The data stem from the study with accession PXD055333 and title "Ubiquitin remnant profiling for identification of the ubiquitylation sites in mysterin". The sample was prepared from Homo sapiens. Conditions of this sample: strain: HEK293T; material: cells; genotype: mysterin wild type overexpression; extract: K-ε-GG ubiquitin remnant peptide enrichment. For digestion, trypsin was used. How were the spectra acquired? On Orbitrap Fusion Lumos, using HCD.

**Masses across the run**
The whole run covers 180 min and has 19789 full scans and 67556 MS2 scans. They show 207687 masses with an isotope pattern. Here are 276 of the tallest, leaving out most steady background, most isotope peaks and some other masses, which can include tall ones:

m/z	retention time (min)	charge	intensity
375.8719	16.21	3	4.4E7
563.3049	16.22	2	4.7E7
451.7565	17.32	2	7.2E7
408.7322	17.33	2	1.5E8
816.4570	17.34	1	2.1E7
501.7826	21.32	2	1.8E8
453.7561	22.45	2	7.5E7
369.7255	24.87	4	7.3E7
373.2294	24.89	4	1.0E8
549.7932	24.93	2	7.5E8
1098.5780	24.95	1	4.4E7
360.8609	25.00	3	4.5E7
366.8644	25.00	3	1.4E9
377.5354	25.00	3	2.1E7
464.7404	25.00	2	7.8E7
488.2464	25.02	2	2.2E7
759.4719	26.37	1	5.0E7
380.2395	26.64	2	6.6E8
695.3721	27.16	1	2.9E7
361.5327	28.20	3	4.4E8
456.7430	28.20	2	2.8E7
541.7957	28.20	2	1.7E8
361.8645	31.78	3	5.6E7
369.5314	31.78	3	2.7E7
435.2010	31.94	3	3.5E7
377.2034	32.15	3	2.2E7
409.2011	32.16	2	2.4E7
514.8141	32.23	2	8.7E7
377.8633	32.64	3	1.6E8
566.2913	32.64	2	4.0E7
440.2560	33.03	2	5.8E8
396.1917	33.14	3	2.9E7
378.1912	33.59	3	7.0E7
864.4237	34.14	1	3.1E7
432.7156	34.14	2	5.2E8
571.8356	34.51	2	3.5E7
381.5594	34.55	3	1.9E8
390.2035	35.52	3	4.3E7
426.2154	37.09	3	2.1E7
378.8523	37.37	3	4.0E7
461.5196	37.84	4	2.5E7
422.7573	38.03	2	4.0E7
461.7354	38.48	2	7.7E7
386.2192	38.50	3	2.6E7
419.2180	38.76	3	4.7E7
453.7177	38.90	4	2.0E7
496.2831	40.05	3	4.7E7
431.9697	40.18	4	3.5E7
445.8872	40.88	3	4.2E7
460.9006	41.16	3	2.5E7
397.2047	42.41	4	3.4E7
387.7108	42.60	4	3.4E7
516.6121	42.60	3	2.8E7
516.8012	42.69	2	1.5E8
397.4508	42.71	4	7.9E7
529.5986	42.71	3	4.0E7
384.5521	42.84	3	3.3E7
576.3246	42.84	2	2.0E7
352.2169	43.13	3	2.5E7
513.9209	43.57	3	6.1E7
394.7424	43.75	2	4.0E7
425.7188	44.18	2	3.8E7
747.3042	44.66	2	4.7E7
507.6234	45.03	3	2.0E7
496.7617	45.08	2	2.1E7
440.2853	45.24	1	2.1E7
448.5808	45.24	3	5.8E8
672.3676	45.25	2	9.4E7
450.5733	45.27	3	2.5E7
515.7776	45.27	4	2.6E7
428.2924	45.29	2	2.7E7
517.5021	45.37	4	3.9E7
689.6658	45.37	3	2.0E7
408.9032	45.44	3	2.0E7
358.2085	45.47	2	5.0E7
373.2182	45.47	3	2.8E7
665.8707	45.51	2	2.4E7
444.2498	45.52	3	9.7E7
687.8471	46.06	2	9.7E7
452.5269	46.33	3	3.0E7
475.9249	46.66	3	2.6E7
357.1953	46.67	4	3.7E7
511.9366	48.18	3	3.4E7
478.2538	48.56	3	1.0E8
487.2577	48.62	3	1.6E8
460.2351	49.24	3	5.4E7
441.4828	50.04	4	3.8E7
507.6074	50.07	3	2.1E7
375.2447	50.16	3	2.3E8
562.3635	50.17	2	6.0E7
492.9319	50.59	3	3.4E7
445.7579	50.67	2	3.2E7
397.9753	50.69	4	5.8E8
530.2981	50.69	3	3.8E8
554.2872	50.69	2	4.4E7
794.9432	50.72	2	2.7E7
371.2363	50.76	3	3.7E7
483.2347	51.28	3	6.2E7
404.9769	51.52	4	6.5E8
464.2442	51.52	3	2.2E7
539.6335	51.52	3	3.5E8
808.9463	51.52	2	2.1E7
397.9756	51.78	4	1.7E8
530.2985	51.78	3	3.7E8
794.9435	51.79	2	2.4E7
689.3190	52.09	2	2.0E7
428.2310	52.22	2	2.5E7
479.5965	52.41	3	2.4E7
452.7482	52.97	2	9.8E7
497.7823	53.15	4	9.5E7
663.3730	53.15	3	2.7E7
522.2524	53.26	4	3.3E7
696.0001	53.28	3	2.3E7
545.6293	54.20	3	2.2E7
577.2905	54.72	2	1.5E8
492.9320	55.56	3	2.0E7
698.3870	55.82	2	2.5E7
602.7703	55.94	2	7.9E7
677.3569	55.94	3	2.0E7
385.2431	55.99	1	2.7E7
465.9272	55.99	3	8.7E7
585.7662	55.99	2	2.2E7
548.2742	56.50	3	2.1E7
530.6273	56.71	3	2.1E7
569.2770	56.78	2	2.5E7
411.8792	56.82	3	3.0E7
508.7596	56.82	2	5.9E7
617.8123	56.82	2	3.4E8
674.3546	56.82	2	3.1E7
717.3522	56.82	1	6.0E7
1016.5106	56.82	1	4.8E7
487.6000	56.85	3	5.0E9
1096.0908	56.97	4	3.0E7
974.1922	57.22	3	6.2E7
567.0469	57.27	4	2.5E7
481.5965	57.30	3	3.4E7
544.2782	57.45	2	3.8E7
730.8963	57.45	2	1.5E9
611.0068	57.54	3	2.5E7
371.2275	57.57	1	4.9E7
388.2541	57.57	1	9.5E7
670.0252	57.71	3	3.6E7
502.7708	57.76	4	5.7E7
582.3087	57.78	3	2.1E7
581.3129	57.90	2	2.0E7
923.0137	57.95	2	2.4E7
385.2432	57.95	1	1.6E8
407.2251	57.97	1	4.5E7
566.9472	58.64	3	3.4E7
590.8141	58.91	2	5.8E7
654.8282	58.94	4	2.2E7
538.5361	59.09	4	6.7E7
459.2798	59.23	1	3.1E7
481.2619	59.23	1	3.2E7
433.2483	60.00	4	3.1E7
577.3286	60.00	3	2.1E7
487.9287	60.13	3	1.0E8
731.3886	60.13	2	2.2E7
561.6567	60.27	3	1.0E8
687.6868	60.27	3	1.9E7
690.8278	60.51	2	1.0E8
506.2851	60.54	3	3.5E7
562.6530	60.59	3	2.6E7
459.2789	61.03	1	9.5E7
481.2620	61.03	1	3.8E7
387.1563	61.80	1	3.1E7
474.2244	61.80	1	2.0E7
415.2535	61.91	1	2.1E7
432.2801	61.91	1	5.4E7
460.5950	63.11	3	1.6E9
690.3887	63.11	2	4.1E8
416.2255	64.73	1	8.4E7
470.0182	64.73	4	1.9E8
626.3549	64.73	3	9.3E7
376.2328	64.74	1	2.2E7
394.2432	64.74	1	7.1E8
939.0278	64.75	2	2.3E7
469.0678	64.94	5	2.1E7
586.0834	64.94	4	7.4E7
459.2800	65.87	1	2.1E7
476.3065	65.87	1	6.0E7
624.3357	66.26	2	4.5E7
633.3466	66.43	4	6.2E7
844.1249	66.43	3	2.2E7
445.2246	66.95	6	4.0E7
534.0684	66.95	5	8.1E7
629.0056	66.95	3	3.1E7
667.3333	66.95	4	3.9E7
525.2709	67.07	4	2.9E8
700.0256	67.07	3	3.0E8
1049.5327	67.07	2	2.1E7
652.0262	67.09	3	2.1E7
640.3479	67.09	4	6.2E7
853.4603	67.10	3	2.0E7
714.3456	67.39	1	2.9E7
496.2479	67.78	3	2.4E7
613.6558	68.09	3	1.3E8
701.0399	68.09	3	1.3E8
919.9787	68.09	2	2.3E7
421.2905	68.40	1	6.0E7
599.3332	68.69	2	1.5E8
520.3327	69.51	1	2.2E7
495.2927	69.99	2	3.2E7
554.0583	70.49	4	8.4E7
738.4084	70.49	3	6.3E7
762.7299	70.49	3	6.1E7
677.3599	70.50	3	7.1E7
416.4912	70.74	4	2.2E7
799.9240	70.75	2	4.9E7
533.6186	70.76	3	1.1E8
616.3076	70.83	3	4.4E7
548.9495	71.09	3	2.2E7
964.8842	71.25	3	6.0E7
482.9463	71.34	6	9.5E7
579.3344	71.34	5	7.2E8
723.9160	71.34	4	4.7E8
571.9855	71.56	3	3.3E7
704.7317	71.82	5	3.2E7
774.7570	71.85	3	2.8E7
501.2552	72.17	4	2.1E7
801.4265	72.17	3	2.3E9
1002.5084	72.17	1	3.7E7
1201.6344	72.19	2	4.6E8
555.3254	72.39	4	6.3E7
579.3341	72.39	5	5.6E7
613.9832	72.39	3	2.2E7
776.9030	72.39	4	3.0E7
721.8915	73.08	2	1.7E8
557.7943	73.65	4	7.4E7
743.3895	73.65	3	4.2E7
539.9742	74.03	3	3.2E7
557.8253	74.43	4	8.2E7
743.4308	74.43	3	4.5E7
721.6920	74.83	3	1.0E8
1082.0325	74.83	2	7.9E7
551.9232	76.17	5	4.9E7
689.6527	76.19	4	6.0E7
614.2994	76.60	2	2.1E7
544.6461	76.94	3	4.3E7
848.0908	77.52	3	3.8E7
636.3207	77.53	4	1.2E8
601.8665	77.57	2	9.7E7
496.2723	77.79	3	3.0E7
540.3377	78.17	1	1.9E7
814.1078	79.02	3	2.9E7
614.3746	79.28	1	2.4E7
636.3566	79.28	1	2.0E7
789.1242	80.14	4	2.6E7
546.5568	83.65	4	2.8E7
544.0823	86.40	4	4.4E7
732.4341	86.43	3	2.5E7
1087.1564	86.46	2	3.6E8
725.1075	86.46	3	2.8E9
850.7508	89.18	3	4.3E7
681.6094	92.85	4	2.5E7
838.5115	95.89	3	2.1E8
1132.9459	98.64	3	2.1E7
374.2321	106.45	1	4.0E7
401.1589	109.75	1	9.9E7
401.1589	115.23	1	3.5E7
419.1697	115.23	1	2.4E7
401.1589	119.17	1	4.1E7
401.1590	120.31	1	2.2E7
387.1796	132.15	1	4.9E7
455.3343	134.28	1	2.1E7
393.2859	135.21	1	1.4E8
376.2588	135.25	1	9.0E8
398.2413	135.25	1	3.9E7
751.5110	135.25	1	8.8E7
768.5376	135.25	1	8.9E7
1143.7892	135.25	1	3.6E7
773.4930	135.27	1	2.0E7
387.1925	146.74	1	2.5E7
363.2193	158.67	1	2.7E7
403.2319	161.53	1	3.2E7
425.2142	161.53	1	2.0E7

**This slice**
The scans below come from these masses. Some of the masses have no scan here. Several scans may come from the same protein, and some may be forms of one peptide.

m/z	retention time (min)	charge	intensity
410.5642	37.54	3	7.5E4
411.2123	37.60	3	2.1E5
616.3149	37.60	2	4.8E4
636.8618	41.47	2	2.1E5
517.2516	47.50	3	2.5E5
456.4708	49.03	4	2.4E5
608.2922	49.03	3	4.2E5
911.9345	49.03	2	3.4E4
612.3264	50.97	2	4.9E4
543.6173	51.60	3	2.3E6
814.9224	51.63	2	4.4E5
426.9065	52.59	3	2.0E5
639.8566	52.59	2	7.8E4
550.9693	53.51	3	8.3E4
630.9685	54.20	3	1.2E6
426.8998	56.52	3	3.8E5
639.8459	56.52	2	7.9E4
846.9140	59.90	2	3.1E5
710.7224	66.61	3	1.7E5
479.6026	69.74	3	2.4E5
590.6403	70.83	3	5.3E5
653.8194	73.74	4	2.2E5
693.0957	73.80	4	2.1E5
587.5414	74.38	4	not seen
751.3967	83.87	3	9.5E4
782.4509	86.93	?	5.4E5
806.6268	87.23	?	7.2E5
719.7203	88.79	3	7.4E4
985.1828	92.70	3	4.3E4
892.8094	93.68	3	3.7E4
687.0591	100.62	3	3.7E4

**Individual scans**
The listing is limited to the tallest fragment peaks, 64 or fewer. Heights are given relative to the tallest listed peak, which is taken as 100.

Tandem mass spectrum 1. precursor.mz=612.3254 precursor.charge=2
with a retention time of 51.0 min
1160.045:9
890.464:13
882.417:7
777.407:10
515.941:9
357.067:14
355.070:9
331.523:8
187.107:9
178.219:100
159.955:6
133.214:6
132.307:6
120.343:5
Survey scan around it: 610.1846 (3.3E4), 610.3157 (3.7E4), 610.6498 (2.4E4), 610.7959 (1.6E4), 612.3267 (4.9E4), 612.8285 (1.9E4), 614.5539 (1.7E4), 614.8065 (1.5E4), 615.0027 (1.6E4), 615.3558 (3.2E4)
Sequence: SVFLEQMK(+114.04)K - medium; alternatively SVFLEQMKK(+114.04) - very low
The doubt is over which residue is modified.
Fragment assignments, taking the likeliest candidate: 890.464 (y6), 777.407 (y5), 187.107 (b2)

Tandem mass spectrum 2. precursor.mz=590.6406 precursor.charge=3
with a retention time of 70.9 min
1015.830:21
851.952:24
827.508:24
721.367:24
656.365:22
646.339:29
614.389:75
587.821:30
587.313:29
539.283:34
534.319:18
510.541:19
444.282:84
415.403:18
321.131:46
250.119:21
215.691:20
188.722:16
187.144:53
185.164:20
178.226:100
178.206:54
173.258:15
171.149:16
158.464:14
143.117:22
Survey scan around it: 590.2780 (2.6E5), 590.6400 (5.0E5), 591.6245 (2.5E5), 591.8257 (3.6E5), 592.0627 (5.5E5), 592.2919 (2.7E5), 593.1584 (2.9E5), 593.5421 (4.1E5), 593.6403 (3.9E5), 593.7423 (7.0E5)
Sequence: FYK(+114.04)MMQGGVGIPSIK - low
Fragment assignments: 444.282 (y4), 614.389 (y6), 827.508 (y9)

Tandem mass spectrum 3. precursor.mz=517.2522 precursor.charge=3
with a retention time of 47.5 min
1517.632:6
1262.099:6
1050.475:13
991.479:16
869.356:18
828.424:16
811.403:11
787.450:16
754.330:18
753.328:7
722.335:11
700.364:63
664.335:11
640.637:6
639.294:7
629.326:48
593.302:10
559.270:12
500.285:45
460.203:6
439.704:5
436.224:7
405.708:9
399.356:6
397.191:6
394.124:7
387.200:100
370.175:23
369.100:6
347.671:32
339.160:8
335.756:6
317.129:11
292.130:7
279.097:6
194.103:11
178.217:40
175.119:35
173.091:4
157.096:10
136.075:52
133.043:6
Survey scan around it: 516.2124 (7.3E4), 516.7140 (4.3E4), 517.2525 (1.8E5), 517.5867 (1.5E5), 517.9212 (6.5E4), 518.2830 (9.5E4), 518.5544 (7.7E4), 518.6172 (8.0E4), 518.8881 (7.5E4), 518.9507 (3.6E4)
Sequence: VGC(+57.02)K(+114.04)YQAEIPDR - high
Fragment assignments: 387.200 (y3), 700.364 (y6), 136.075 (imm. Y), 629.326 (y5), 500.285 (y4), 175.119 (y1), 370.175 (y3-NH3), 991.479 (y8), 828.424 (y7), 1050.475 (b8), 559.270 (b4), 194.103 (y3++), 722.335 (b5), 811.403 (y7-NH3), 317.129 (b3), 157.096 (b2), 405.708 (y7-H2O++), 292.130 (int. YQ), 133.043 (imm. C(cam))

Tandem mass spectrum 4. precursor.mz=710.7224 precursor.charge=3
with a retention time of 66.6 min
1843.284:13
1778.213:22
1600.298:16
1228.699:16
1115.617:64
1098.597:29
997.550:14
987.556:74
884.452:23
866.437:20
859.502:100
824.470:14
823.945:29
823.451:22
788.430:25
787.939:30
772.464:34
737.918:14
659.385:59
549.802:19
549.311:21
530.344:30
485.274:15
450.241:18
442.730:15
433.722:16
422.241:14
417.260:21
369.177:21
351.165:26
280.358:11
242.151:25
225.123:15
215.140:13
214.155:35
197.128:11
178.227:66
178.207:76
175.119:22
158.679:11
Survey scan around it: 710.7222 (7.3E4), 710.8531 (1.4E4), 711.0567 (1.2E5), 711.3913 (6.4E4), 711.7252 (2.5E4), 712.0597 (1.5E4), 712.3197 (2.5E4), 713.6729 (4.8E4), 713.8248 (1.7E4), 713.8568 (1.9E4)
Sequence: QLGSVATGSTLQQSLELK(+114.04)R - high
Fragment assignments: 859.502 (y6), 987.556 (y7), 1115.617 (y8), 659.385 (y4), 214.155 (a2), 772.464 (y5), 530.344 (y3), 787.939 (y13++), 1098.597 (y8-NH3), 242.151 (b2), 884.452 (b10-H2O), 175.119 (y1), 823.451 (y14++), 417.260 (y2), 369.177 (b4-NH3), 549.311 (y8-H2O++), 549.802 (y8-NH3++), 1228.699 (y9), 225.123 (b2-NH3), 485.274 (b5), 997.550 (b11-H2O), 215.140 (int. TL), 197.128 (int. TL-H2O)

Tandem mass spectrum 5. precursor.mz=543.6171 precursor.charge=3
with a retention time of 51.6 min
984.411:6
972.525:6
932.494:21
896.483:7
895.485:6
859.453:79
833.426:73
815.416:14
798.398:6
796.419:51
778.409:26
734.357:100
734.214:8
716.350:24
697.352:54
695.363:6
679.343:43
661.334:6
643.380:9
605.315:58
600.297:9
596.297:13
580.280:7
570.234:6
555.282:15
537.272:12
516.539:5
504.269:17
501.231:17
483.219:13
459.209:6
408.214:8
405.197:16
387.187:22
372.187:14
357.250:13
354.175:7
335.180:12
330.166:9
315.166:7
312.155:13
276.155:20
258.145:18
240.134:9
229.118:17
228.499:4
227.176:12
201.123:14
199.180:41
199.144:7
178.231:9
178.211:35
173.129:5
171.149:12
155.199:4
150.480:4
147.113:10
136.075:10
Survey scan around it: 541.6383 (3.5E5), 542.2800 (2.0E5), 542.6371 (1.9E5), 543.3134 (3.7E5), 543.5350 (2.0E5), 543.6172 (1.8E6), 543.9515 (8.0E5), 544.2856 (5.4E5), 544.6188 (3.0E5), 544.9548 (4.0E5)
Sequence: EK(+114.04)EPVVVETVEEK - high
Fragment assignments: 734.357 (y6), 833.426 (y7), 605.315 (y5), 697.352 (b5), 796.419 (b6), 679.343 (b5-H2O), 778.409 (b6-H2O), 716.350 (y6-H2O), 387.187 (y3-H2O), 932.494 (y8), 276.155 (y2), 258.145 (y2-H2O), 501.231 (b3), 229.118 (int. VE), 504.269 (y4), 405.197 (y3), 201.123 (int. TV), 815.416 (y7-H2O), 372.187 (b2), 312.155 (int. VET-H2O), 483.219 (b3-H2O), 171.149 (int. VV-CO), 147.113 (y1), 330.166 (int. VET), 408.214 (y7-H2O++), 354.175 (b2-H2O), 199.144 (int. VV), 459.209 (int. ETVE), 895.485 (b7), 173.129 (int. TV-CO)

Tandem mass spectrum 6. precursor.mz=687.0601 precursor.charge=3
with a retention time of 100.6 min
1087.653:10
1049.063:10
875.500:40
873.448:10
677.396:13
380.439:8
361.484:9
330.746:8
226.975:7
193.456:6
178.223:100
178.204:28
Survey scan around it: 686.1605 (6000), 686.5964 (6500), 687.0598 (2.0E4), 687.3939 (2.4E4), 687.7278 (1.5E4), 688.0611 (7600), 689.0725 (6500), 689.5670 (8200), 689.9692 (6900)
Sequence: LGMDLTK(+114.04)VVLPTFILER - fairly high
Fragment assignments: 875.500 (y7), 677.396 (y5), 873.448 (b7), 1087.653 (y9)

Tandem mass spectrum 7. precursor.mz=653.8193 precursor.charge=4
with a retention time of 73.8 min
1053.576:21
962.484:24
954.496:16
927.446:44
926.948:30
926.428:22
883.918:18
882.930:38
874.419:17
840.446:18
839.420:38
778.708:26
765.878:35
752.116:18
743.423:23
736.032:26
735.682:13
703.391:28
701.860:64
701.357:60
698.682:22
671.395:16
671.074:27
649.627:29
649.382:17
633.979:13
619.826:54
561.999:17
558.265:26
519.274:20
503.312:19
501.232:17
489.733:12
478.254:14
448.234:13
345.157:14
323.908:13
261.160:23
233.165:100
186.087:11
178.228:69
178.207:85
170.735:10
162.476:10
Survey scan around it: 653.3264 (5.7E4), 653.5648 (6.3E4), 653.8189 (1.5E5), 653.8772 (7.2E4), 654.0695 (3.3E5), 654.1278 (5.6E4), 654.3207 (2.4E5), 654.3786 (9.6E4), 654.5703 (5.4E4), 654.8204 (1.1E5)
Sequence: FIEEK(+114.04)SSFEYGQVNHALAAAMR - high
Fragment assignments: 233.165 (a2), 701.860 (y13++ 13C), 701.357 (y13++), 619.826 (y12++), 839.420 (y15++), 882.930 (y16++), 765.878 (y14++), 703.391 (y7), 261.160 (b2), 1053.576 (y10), 519.274 (y5), 840.446 (y8), 874.419 (y16-NH3++), 501.232 (b4-H2O), 954.496 (y9), 345.157 (int. AAAM), 448.234 (y4), 186.087 (int. GQ)

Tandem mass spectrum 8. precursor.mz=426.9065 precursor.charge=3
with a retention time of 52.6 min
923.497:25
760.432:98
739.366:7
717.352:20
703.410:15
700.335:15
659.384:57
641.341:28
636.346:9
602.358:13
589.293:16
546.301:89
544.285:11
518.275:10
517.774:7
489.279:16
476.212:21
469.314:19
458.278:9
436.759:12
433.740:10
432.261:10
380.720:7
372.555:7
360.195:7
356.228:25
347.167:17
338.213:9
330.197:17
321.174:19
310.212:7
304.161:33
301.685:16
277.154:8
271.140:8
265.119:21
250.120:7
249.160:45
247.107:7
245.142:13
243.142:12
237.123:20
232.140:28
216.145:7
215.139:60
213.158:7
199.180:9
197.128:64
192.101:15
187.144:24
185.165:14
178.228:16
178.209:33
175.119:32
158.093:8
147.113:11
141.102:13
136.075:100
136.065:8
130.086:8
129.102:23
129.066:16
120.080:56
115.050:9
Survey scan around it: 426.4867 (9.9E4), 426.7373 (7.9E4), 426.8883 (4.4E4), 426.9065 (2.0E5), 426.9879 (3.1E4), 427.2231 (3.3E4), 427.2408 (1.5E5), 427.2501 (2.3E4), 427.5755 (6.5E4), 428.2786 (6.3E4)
Sequence: EIIYTLK(+114.04)ER - high
Fragment assignments: 136.075 (imm. Y), 760.432 (y5), 546.301 (y3), 215.139 (a2), 659.384 (y4), 304.161 (y2), 175.119 (y1), 923.497 (y6), 330.197 (y4++), 544.285 (b8-NH3++), 158.093 (y1-NH3), 380.720 (y5++)

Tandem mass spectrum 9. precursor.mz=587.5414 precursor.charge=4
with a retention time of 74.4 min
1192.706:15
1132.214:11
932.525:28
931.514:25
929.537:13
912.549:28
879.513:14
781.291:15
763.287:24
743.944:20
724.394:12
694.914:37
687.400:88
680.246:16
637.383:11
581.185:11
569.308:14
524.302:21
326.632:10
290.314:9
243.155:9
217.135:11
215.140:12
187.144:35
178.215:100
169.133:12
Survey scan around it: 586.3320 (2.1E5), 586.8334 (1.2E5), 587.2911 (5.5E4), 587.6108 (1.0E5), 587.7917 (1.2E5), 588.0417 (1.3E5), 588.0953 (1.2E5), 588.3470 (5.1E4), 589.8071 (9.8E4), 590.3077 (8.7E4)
Sequence: EC(+57.02)GHDVTC(+57.02)PVAK(+114.04)EIIYTLK - fairly high
Fragment assignments: 694.914 (y11++), 524.302 (y4), 680.246 (b6-H2O), 1192.706 (y9), 781.291 (b7-H2O), 879.513 (y7), 581.185 (b5-H2O), 637.383 (y5)

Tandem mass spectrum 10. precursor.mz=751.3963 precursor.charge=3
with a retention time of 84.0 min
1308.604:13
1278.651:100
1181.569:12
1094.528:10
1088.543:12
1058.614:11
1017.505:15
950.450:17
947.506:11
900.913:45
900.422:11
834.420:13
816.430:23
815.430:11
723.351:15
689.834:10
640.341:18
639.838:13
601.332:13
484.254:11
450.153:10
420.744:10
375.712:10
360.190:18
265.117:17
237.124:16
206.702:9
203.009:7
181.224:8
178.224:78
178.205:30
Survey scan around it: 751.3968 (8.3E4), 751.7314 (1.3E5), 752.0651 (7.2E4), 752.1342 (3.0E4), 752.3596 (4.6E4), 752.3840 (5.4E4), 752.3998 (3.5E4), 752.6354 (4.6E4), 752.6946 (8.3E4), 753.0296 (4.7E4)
Sequence: YTIVQQQIPSFLQK(+114.04)MADK - low; alternatively YTIVQQQIPSFLQKMADK(+114.04) - very low
The doubt is over which residue is modified.
Fragment assignments, taking the likeliest candidate: 1278.651 (y10), 360.190 (b3-H2O), 640.341 (y10++ 13C), 265.117 (b2), 237.124 (a2), 639.838 (y10++), 834.420 (y6), 947.506 (y7), 815.430 (y13-H2O++), 484.254 (int. VQQQ)

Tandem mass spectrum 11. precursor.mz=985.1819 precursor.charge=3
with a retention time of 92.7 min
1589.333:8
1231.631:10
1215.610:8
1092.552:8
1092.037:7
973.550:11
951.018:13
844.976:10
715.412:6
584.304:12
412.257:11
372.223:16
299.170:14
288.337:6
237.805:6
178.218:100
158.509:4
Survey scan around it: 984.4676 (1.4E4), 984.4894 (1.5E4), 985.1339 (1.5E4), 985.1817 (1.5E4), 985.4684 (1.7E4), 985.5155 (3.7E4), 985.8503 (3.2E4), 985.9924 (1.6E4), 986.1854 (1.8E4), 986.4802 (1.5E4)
Sequence: GLQLLQDGNDPDPYVK(+114.04)IYLLPDPQK - low
Fragment assignments: 372.223 (y3), 299.170 (b3), 584.304 (y5), 412.257 (b4), 973.550 (y8), 715.412 (int. PYVK(+114.04)I)

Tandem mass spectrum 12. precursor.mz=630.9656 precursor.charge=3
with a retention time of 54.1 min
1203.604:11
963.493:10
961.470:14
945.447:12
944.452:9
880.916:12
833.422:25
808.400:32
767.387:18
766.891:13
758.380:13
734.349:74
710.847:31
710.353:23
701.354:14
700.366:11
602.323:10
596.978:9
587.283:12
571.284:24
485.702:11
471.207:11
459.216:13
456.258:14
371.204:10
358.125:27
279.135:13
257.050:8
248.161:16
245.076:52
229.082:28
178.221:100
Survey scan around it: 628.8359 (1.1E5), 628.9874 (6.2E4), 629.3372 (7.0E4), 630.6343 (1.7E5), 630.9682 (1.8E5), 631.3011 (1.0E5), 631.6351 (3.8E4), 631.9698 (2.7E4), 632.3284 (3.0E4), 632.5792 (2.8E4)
Sequence: none found

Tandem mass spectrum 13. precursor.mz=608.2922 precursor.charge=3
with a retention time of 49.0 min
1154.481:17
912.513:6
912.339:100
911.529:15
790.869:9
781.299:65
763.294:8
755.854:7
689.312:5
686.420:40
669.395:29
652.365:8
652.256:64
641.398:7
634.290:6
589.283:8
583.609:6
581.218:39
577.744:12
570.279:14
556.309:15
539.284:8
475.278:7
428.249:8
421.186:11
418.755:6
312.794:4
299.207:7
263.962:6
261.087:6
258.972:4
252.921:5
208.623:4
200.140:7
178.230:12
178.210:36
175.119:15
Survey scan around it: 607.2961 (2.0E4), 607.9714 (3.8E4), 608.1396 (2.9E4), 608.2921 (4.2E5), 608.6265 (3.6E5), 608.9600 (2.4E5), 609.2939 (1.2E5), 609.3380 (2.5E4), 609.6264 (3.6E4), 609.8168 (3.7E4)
Sequence: KAVEQLK(+114.04)MEAC(+57.02)MDR - high
Fragment assignments: 912.339 (y7), 781.299 (y6), 652.256 (y5), 581.218 (y4), 669.395 (b6), 1154.481 (y8), 911.529 (b7), 175.119 (y1), 556.309 (b5), 577.744 (y8++), 421.186 (y3), 539.284 (b5-NH3), 652.365 (b6-NH3), 763.294 (y6-H2O), 428.249 (b4), 641.398 (a6), 299.207 (b3), 200.140 (b2), 634.290 (y9++), 689.312 (y10-H2O++)

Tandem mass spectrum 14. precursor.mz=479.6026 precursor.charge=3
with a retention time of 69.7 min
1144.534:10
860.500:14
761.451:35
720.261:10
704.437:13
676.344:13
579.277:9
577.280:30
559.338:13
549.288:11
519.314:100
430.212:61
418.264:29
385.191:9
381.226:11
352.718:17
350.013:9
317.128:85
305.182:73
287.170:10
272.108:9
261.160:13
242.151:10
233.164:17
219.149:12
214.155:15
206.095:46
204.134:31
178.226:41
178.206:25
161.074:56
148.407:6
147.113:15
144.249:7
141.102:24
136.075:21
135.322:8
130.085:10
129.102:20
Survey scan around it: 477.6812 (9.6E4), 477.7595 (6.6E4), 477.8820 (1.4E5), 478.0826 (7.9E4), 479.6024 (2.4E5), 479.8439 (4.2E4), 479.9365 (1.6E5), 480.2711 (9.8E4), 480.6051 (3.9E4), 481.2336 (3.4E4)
Sequence: none found

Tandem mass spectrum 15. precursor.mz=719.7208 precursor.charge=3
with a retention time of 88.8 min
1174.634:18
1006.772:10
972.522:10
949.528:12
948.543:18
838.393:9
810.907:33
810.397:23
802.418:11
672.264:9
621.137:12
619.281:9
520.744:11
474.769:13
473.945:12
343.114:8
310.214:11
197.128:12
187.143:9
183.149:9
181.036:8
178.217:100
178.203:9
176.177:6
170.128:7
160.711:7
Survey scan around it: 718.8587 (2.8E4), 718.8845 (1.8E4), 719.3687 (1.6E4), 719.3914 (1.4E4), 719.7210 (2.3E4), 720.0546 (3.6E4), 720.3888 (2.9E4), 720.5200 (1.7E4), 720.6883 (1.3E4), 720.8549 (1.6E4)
Sequence: LTLPIPSTC(+57.02)PEPFAK(+114.04)LMK - low; alternatively LTLPIPSTC(+57.02)PEPFAKLMK(+114.04) - very low
The doubt is over which residue is modified.
Fragment assignments, taking the likeliest candidate: 810.397 (y13++), 948.543 (y7), 1174.634 (y9), 474.769 (y7++), 197.128 (b2-H2O), 310.214 (b3-H2O), 672.264 (int. PSTC(+57.02)PE), 187.143 (a2)

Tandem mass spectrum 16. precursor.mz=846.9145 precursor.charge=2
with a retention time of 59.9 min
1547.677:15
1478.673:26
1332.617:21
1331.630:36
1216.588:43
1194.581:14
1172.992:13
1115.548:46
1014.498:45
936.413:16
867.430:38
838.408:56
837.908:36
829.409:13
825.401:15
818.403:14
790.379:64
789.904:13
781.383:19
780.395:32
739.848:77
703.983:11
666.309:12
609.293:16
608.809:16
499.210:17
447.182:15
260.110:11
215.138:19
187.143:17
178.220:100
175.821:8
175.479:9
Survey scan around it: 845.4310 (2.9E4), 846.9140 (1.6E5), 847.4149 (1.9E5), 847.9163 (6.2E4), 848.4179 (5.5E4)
Sequence: unknown

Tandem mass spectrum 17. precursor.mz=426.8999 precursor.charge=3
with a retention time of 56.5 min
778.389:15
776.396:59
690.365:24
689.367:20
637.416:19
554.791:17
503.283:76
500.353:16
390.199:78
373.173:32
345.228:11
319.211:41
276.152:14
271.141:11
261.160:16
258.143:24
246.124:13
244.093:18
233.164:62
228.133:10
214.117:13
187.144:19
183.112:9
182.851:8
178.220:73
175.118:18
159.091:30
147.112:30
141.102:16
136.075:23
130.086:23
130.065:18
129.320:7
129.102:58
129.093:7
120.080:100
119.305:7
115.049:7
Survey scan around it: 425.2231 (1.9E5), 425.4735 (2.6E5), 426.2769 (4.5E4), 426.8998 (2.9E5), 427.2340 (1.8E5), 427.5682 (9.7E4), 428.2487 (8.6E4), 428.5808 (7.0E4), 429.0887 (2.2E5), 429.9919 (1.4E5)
Sequence: LFK(+114.04)SWINEK - high
Fragment assignments: 120.080 (imm. F), 390.199 (y3), 503.283 (y4), 233.164 (a2), 776.396 (b5), 129.102 (y1-H2O), 373.173 (y3-NH3), 147.112 (y1), 159.091 (imm. W), 258.143 (y2-H2O), 130.086 (y1-NH3), 689.367 (y5), 244.093 (int. NE), 261.160 (b2), 276.152 (y2), 228.133 (int. IN)

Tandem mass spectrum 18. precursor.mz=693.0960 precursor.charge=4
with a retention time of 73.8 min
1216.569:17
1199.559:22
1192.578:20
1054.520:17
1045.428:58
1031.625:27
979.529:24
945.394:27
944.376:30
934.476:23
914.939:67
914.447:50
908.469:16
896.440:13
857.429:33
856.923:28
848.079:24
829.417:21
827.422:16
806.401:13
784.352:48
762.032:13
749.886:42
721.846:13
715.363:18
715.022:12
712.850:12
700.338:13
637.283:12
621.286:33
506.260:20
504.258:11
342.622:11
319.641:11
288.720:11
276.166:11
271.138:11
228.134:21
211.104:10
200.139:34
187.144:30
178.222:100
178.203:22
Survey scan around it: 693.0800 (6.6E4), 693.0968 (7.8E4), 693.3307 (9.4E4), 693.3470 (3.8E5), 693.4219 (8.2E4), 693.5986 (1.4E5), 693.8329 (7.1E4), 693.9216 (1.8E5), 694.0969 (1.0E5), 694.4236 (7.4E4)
Sequence: NLK(+114.04)SASNIDDVLGHHTGFLDTC(+57.02)LK - fairly high
Fragment assignments: 914.447 (y16++), 749.886 (y13++), 200.139 (a2), 857.429 (y15++ 13C), 856.923 (y15++), 848.079 (y22+++), 228.134 (b2), 829.417 (b7), 715.363 (b6), 1054.520 (y9), 896.440 (y7), 712.850 (b13-NH3++), 504.258 (y4-NH3), 211.104 (b2-NH3)

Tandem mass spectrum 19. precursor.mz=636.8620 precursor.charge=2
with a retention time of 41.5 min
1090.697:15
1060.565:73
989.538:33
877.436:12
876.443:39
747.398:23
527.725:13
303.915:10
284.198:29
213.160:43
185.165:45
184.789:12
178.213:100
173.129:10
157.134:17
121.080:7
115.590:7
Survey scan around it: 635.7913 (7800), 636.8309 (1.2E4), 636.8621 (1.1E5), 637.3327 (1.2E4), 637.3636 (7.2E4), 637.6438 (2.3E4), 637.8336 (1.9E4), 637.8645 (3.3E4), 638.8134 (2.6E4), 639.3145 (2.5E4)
Sequence: VLAIETK(+114.04)QEK - medium; alternatively VLAIETKQEK(+114.04) - very low
The doubt is over which residue is modified.
Fragment assignments, taking the likeliest candidate: 1060.565 (y8), 185.165 (a2), 213.160 (b2), 876.443 (y6), 989.538 (y7), 284.198 (b3), 747.398 (y5)

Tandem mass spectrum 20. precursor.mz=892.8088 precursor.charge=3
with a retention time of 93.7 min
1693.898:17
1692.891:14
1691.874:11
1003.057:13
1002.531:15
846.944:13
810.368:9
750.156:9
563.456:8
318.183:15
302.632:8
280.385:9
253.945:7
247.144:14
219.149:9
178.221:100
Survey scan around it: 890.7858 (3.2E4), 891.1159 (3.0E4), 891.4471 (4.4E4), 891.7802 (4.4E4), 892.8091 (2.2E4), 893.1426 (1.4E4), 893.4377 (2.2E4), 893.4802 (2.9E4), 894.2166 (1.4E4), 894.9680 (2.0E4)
Sequence: VFAIQDPTLPLTSYK(+114.04)QELEELK - low; alternatively VFAIQDPTLPLTSYKQELEELK(+114.04) - very low
The doubt is over which residue is modified.
Fragment assignments, taking the likeliest candidate: 1693.898 (y13 13C2), 318.183 (b3), 1692.891 (y13 13C), 247.144 (b2), 1691.874 (y13), 219.149 (a2)

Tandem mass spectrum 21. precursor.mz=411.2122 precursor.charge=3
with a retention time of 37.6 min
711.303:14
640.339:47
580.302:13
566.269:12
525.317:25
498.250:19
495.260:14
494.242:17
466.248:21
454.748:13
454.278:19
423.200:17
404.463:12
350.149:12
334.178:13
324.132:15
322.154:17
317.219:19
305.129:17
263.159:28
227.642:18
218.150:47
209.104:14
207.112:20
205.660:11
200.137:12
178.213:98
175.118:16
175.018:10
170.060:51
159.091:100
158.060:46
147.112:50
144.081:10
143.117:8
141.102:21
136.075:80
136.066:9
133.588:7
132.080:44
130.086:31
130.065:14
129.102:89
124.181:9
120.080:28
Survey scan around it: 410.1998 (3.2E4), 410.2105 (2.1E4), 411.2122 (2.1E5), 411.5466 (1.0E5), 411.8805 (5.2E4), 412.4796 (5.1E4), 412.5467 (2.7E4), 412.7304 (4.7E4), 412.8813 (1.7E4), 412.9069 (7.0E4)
Sequence: WYK(+114.04)DAHVAK - high
Fragment assignments: 159.091 (imm. W), 129.102 (y1-H2O), 136.075 (imm. Y), 147.112 (y1), 218.150 (y2), 640.339 (y6), 130.086 (y1-NH3), 263.159 (y5++), 525.317 (y5), 454.278 (y4), 317.219 (y3), 227.642 (y4++), 322.154 (a2), 423.200 (int. DAHV), 324.132 (int. DAH), 209.104 (int. AH), 566.269 (int. K(+114.04)DAH), 200.137 (y2-H2O), 350.149 (b2)

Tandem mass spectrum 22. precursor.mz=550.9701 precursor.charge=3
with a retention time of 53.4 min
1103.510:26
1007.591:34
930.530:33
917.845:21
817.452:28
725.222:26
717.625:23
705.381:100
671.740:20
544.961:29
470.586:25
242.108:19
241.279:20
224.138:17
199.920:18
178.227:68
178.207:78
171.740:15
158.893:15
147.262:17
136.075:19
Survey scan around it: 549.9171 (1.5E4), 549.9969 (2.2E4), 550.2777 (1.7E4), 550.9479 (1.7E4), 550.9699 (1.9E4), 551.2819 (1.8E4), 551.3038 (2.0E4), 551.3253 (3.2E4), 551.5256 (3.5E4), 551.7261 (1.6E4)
Sequence: QLPSSHALEAK(+114.04)LSR - low
Fragment assignments: 705.381 (y12++), 930.530 (y7), 544.961 (p-H2O+++), 817.452 (y6), 470.586 (y12+++), 224.138 (b2-H2O)

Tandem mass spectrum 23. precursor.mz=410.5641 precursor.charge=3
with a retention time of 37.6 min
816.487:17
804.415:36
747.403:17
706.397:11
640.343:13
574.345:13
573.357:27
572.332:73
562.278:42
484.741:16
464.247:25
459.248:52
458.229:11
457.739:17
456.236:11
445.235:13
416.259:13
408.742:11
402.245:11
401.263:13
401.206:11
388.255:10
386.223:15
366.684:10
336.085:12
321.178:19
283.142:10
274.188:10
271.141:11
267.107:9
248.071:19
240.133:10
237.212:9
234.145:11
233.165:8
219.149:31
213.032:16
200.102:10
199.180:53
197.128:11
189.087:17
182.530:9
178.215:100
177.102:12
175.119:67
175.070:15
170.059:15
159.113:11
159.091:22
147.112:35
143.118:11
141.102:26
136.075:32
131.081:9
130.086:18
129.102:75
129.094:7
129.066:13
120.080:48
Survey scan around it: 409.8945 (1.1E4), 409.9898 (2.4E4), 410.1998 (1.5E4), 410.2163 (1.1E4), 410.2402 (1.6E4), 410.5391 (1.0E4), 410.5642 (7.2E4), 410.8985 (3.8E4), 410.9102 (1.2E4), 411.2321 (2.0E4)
Sequence: no confident match

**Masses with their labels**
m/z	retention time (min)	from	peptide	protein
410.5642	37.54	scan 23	no label	-
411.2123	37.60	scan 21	WYK(+114.04)DAHVAK	BZW1
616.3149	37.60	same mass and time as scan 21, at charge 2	WYK(+114.04)DAHVAK	BZW1
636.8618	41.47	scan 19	VLAIETK(+114.04)QEK (site uncertain)	TUBGCP2
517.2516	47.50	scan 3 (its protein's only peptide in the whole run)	VGC(+57.02)K(+114.04)YQAEIPDR	MTA2 (rests on one peptide)
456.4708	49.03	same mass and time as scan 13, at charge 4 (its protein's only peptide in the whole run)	KAVEQLK(+114.04)MEAC(+57.02)MDR	GNG4 (rests on one peptide)
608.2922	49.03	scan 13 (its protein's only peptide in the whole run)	KAVEQLK(+114.04)MEAC(+57.02)MDR	GNG4 (rests on one peptide)
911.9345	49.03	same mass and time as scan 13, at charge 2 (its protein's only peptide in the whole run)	KAVEQLK(+114.04)MEAC(+57.02)MDR	GNG4 (rests on one peptide)
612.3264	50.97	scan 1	SVFLEQMK(+114.04)K (site uncertain)	BZW1
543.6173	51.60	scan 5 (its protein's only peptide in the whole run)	EK(+114.04)EPVVVETVEEK	MRPL50 (rests on one peptide)
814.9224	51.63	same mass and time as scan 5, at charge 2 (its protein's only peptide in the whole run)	EK(+114.04)EPVVVETVEEK	MRPL50 (rests on one peptide)
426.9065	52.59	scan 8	EIIYTLK(+114.04)ER	TUBGCP2
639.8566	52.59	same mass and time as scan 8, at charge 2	EIIYTLK(+114.04)ER	TUBGCP2
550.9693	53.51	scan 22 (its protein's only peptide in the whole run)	QLPSSHALEAK(+114.04)LSR (uncertain)	SLC35F5, if the peptide is right (rests on one peptide)
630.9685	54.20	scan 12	no label	-
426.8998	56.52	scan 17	LFK(+114.04)SWINEK	BZW1
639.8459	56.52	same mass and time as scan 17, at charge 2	LFK(+114.04)SWINEK	BZW1
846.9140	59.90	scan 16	no label	-
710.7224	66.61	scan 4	QLGSVATGSTLQQSLELK(+114.04)R	TUBGCP2
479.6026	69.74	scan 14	no label	-
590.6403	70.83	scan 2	FYK(+114.04)MMQGGVGIPSIK (uncertain)	CSNK1E, if the peptide is right
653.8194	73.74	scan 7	FIEEK(+114.04)SSFEYGQVNHALAAAMR	TUBGCP2
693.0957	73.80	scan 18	NLK(+114.04)SASNIDDVLGHHTGFLDTC(+57.02)LK	TUBGCP2
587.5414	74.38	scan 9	EC(+57.02)GHDVTC(+57.02)PVAK(+114.04)EIIYTLK	TUBGCP2
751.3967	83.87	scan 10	YTIVQQQIPSFLQK(+114.04)MADK (only a guess)	TUBGCP2, if the peptide is right
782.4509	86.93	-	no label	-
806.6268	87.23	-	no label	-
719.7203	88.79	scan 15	LTLPIPSTC(+57.02)PEPFAK(+114.04)LMK (only a guess)	MAP3K21, if the peptide is right
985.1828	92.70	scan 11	GLQLLQDGNDPDPYVK(+114.04)IYLLPDPQK (uncertain)	PIK3C2B, if the peptide is right
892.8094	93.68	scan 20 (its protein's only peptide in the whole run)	VFAIQDPTLPLTSYK(+114.04)QELEELK (uncertain)	PIK3R4, if the peptide is right (rests on one peptide)
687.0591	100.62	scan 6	LGMDLTK(+114.04)VVLPTFILER	OSBPL9

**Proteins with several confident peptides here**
- Scans 1, 17 and 21: 3 peptides of eIF5-mimic protein 2 (BZW1, Q7L1Q6). These scans cover residues 189-197, 380-388 and 391-399 of its 419 residues.
- Scans 4, 7, 8, 9, 18 and 19: 6 peptides of Gamma-tubulin complex component 2 (TUBGCP2, Q9BSJ2). These scans cover residues 140-158, 276-297, 462-482, 589-598 and 712-735 of its 902 residues. Scan 10 may belong here too.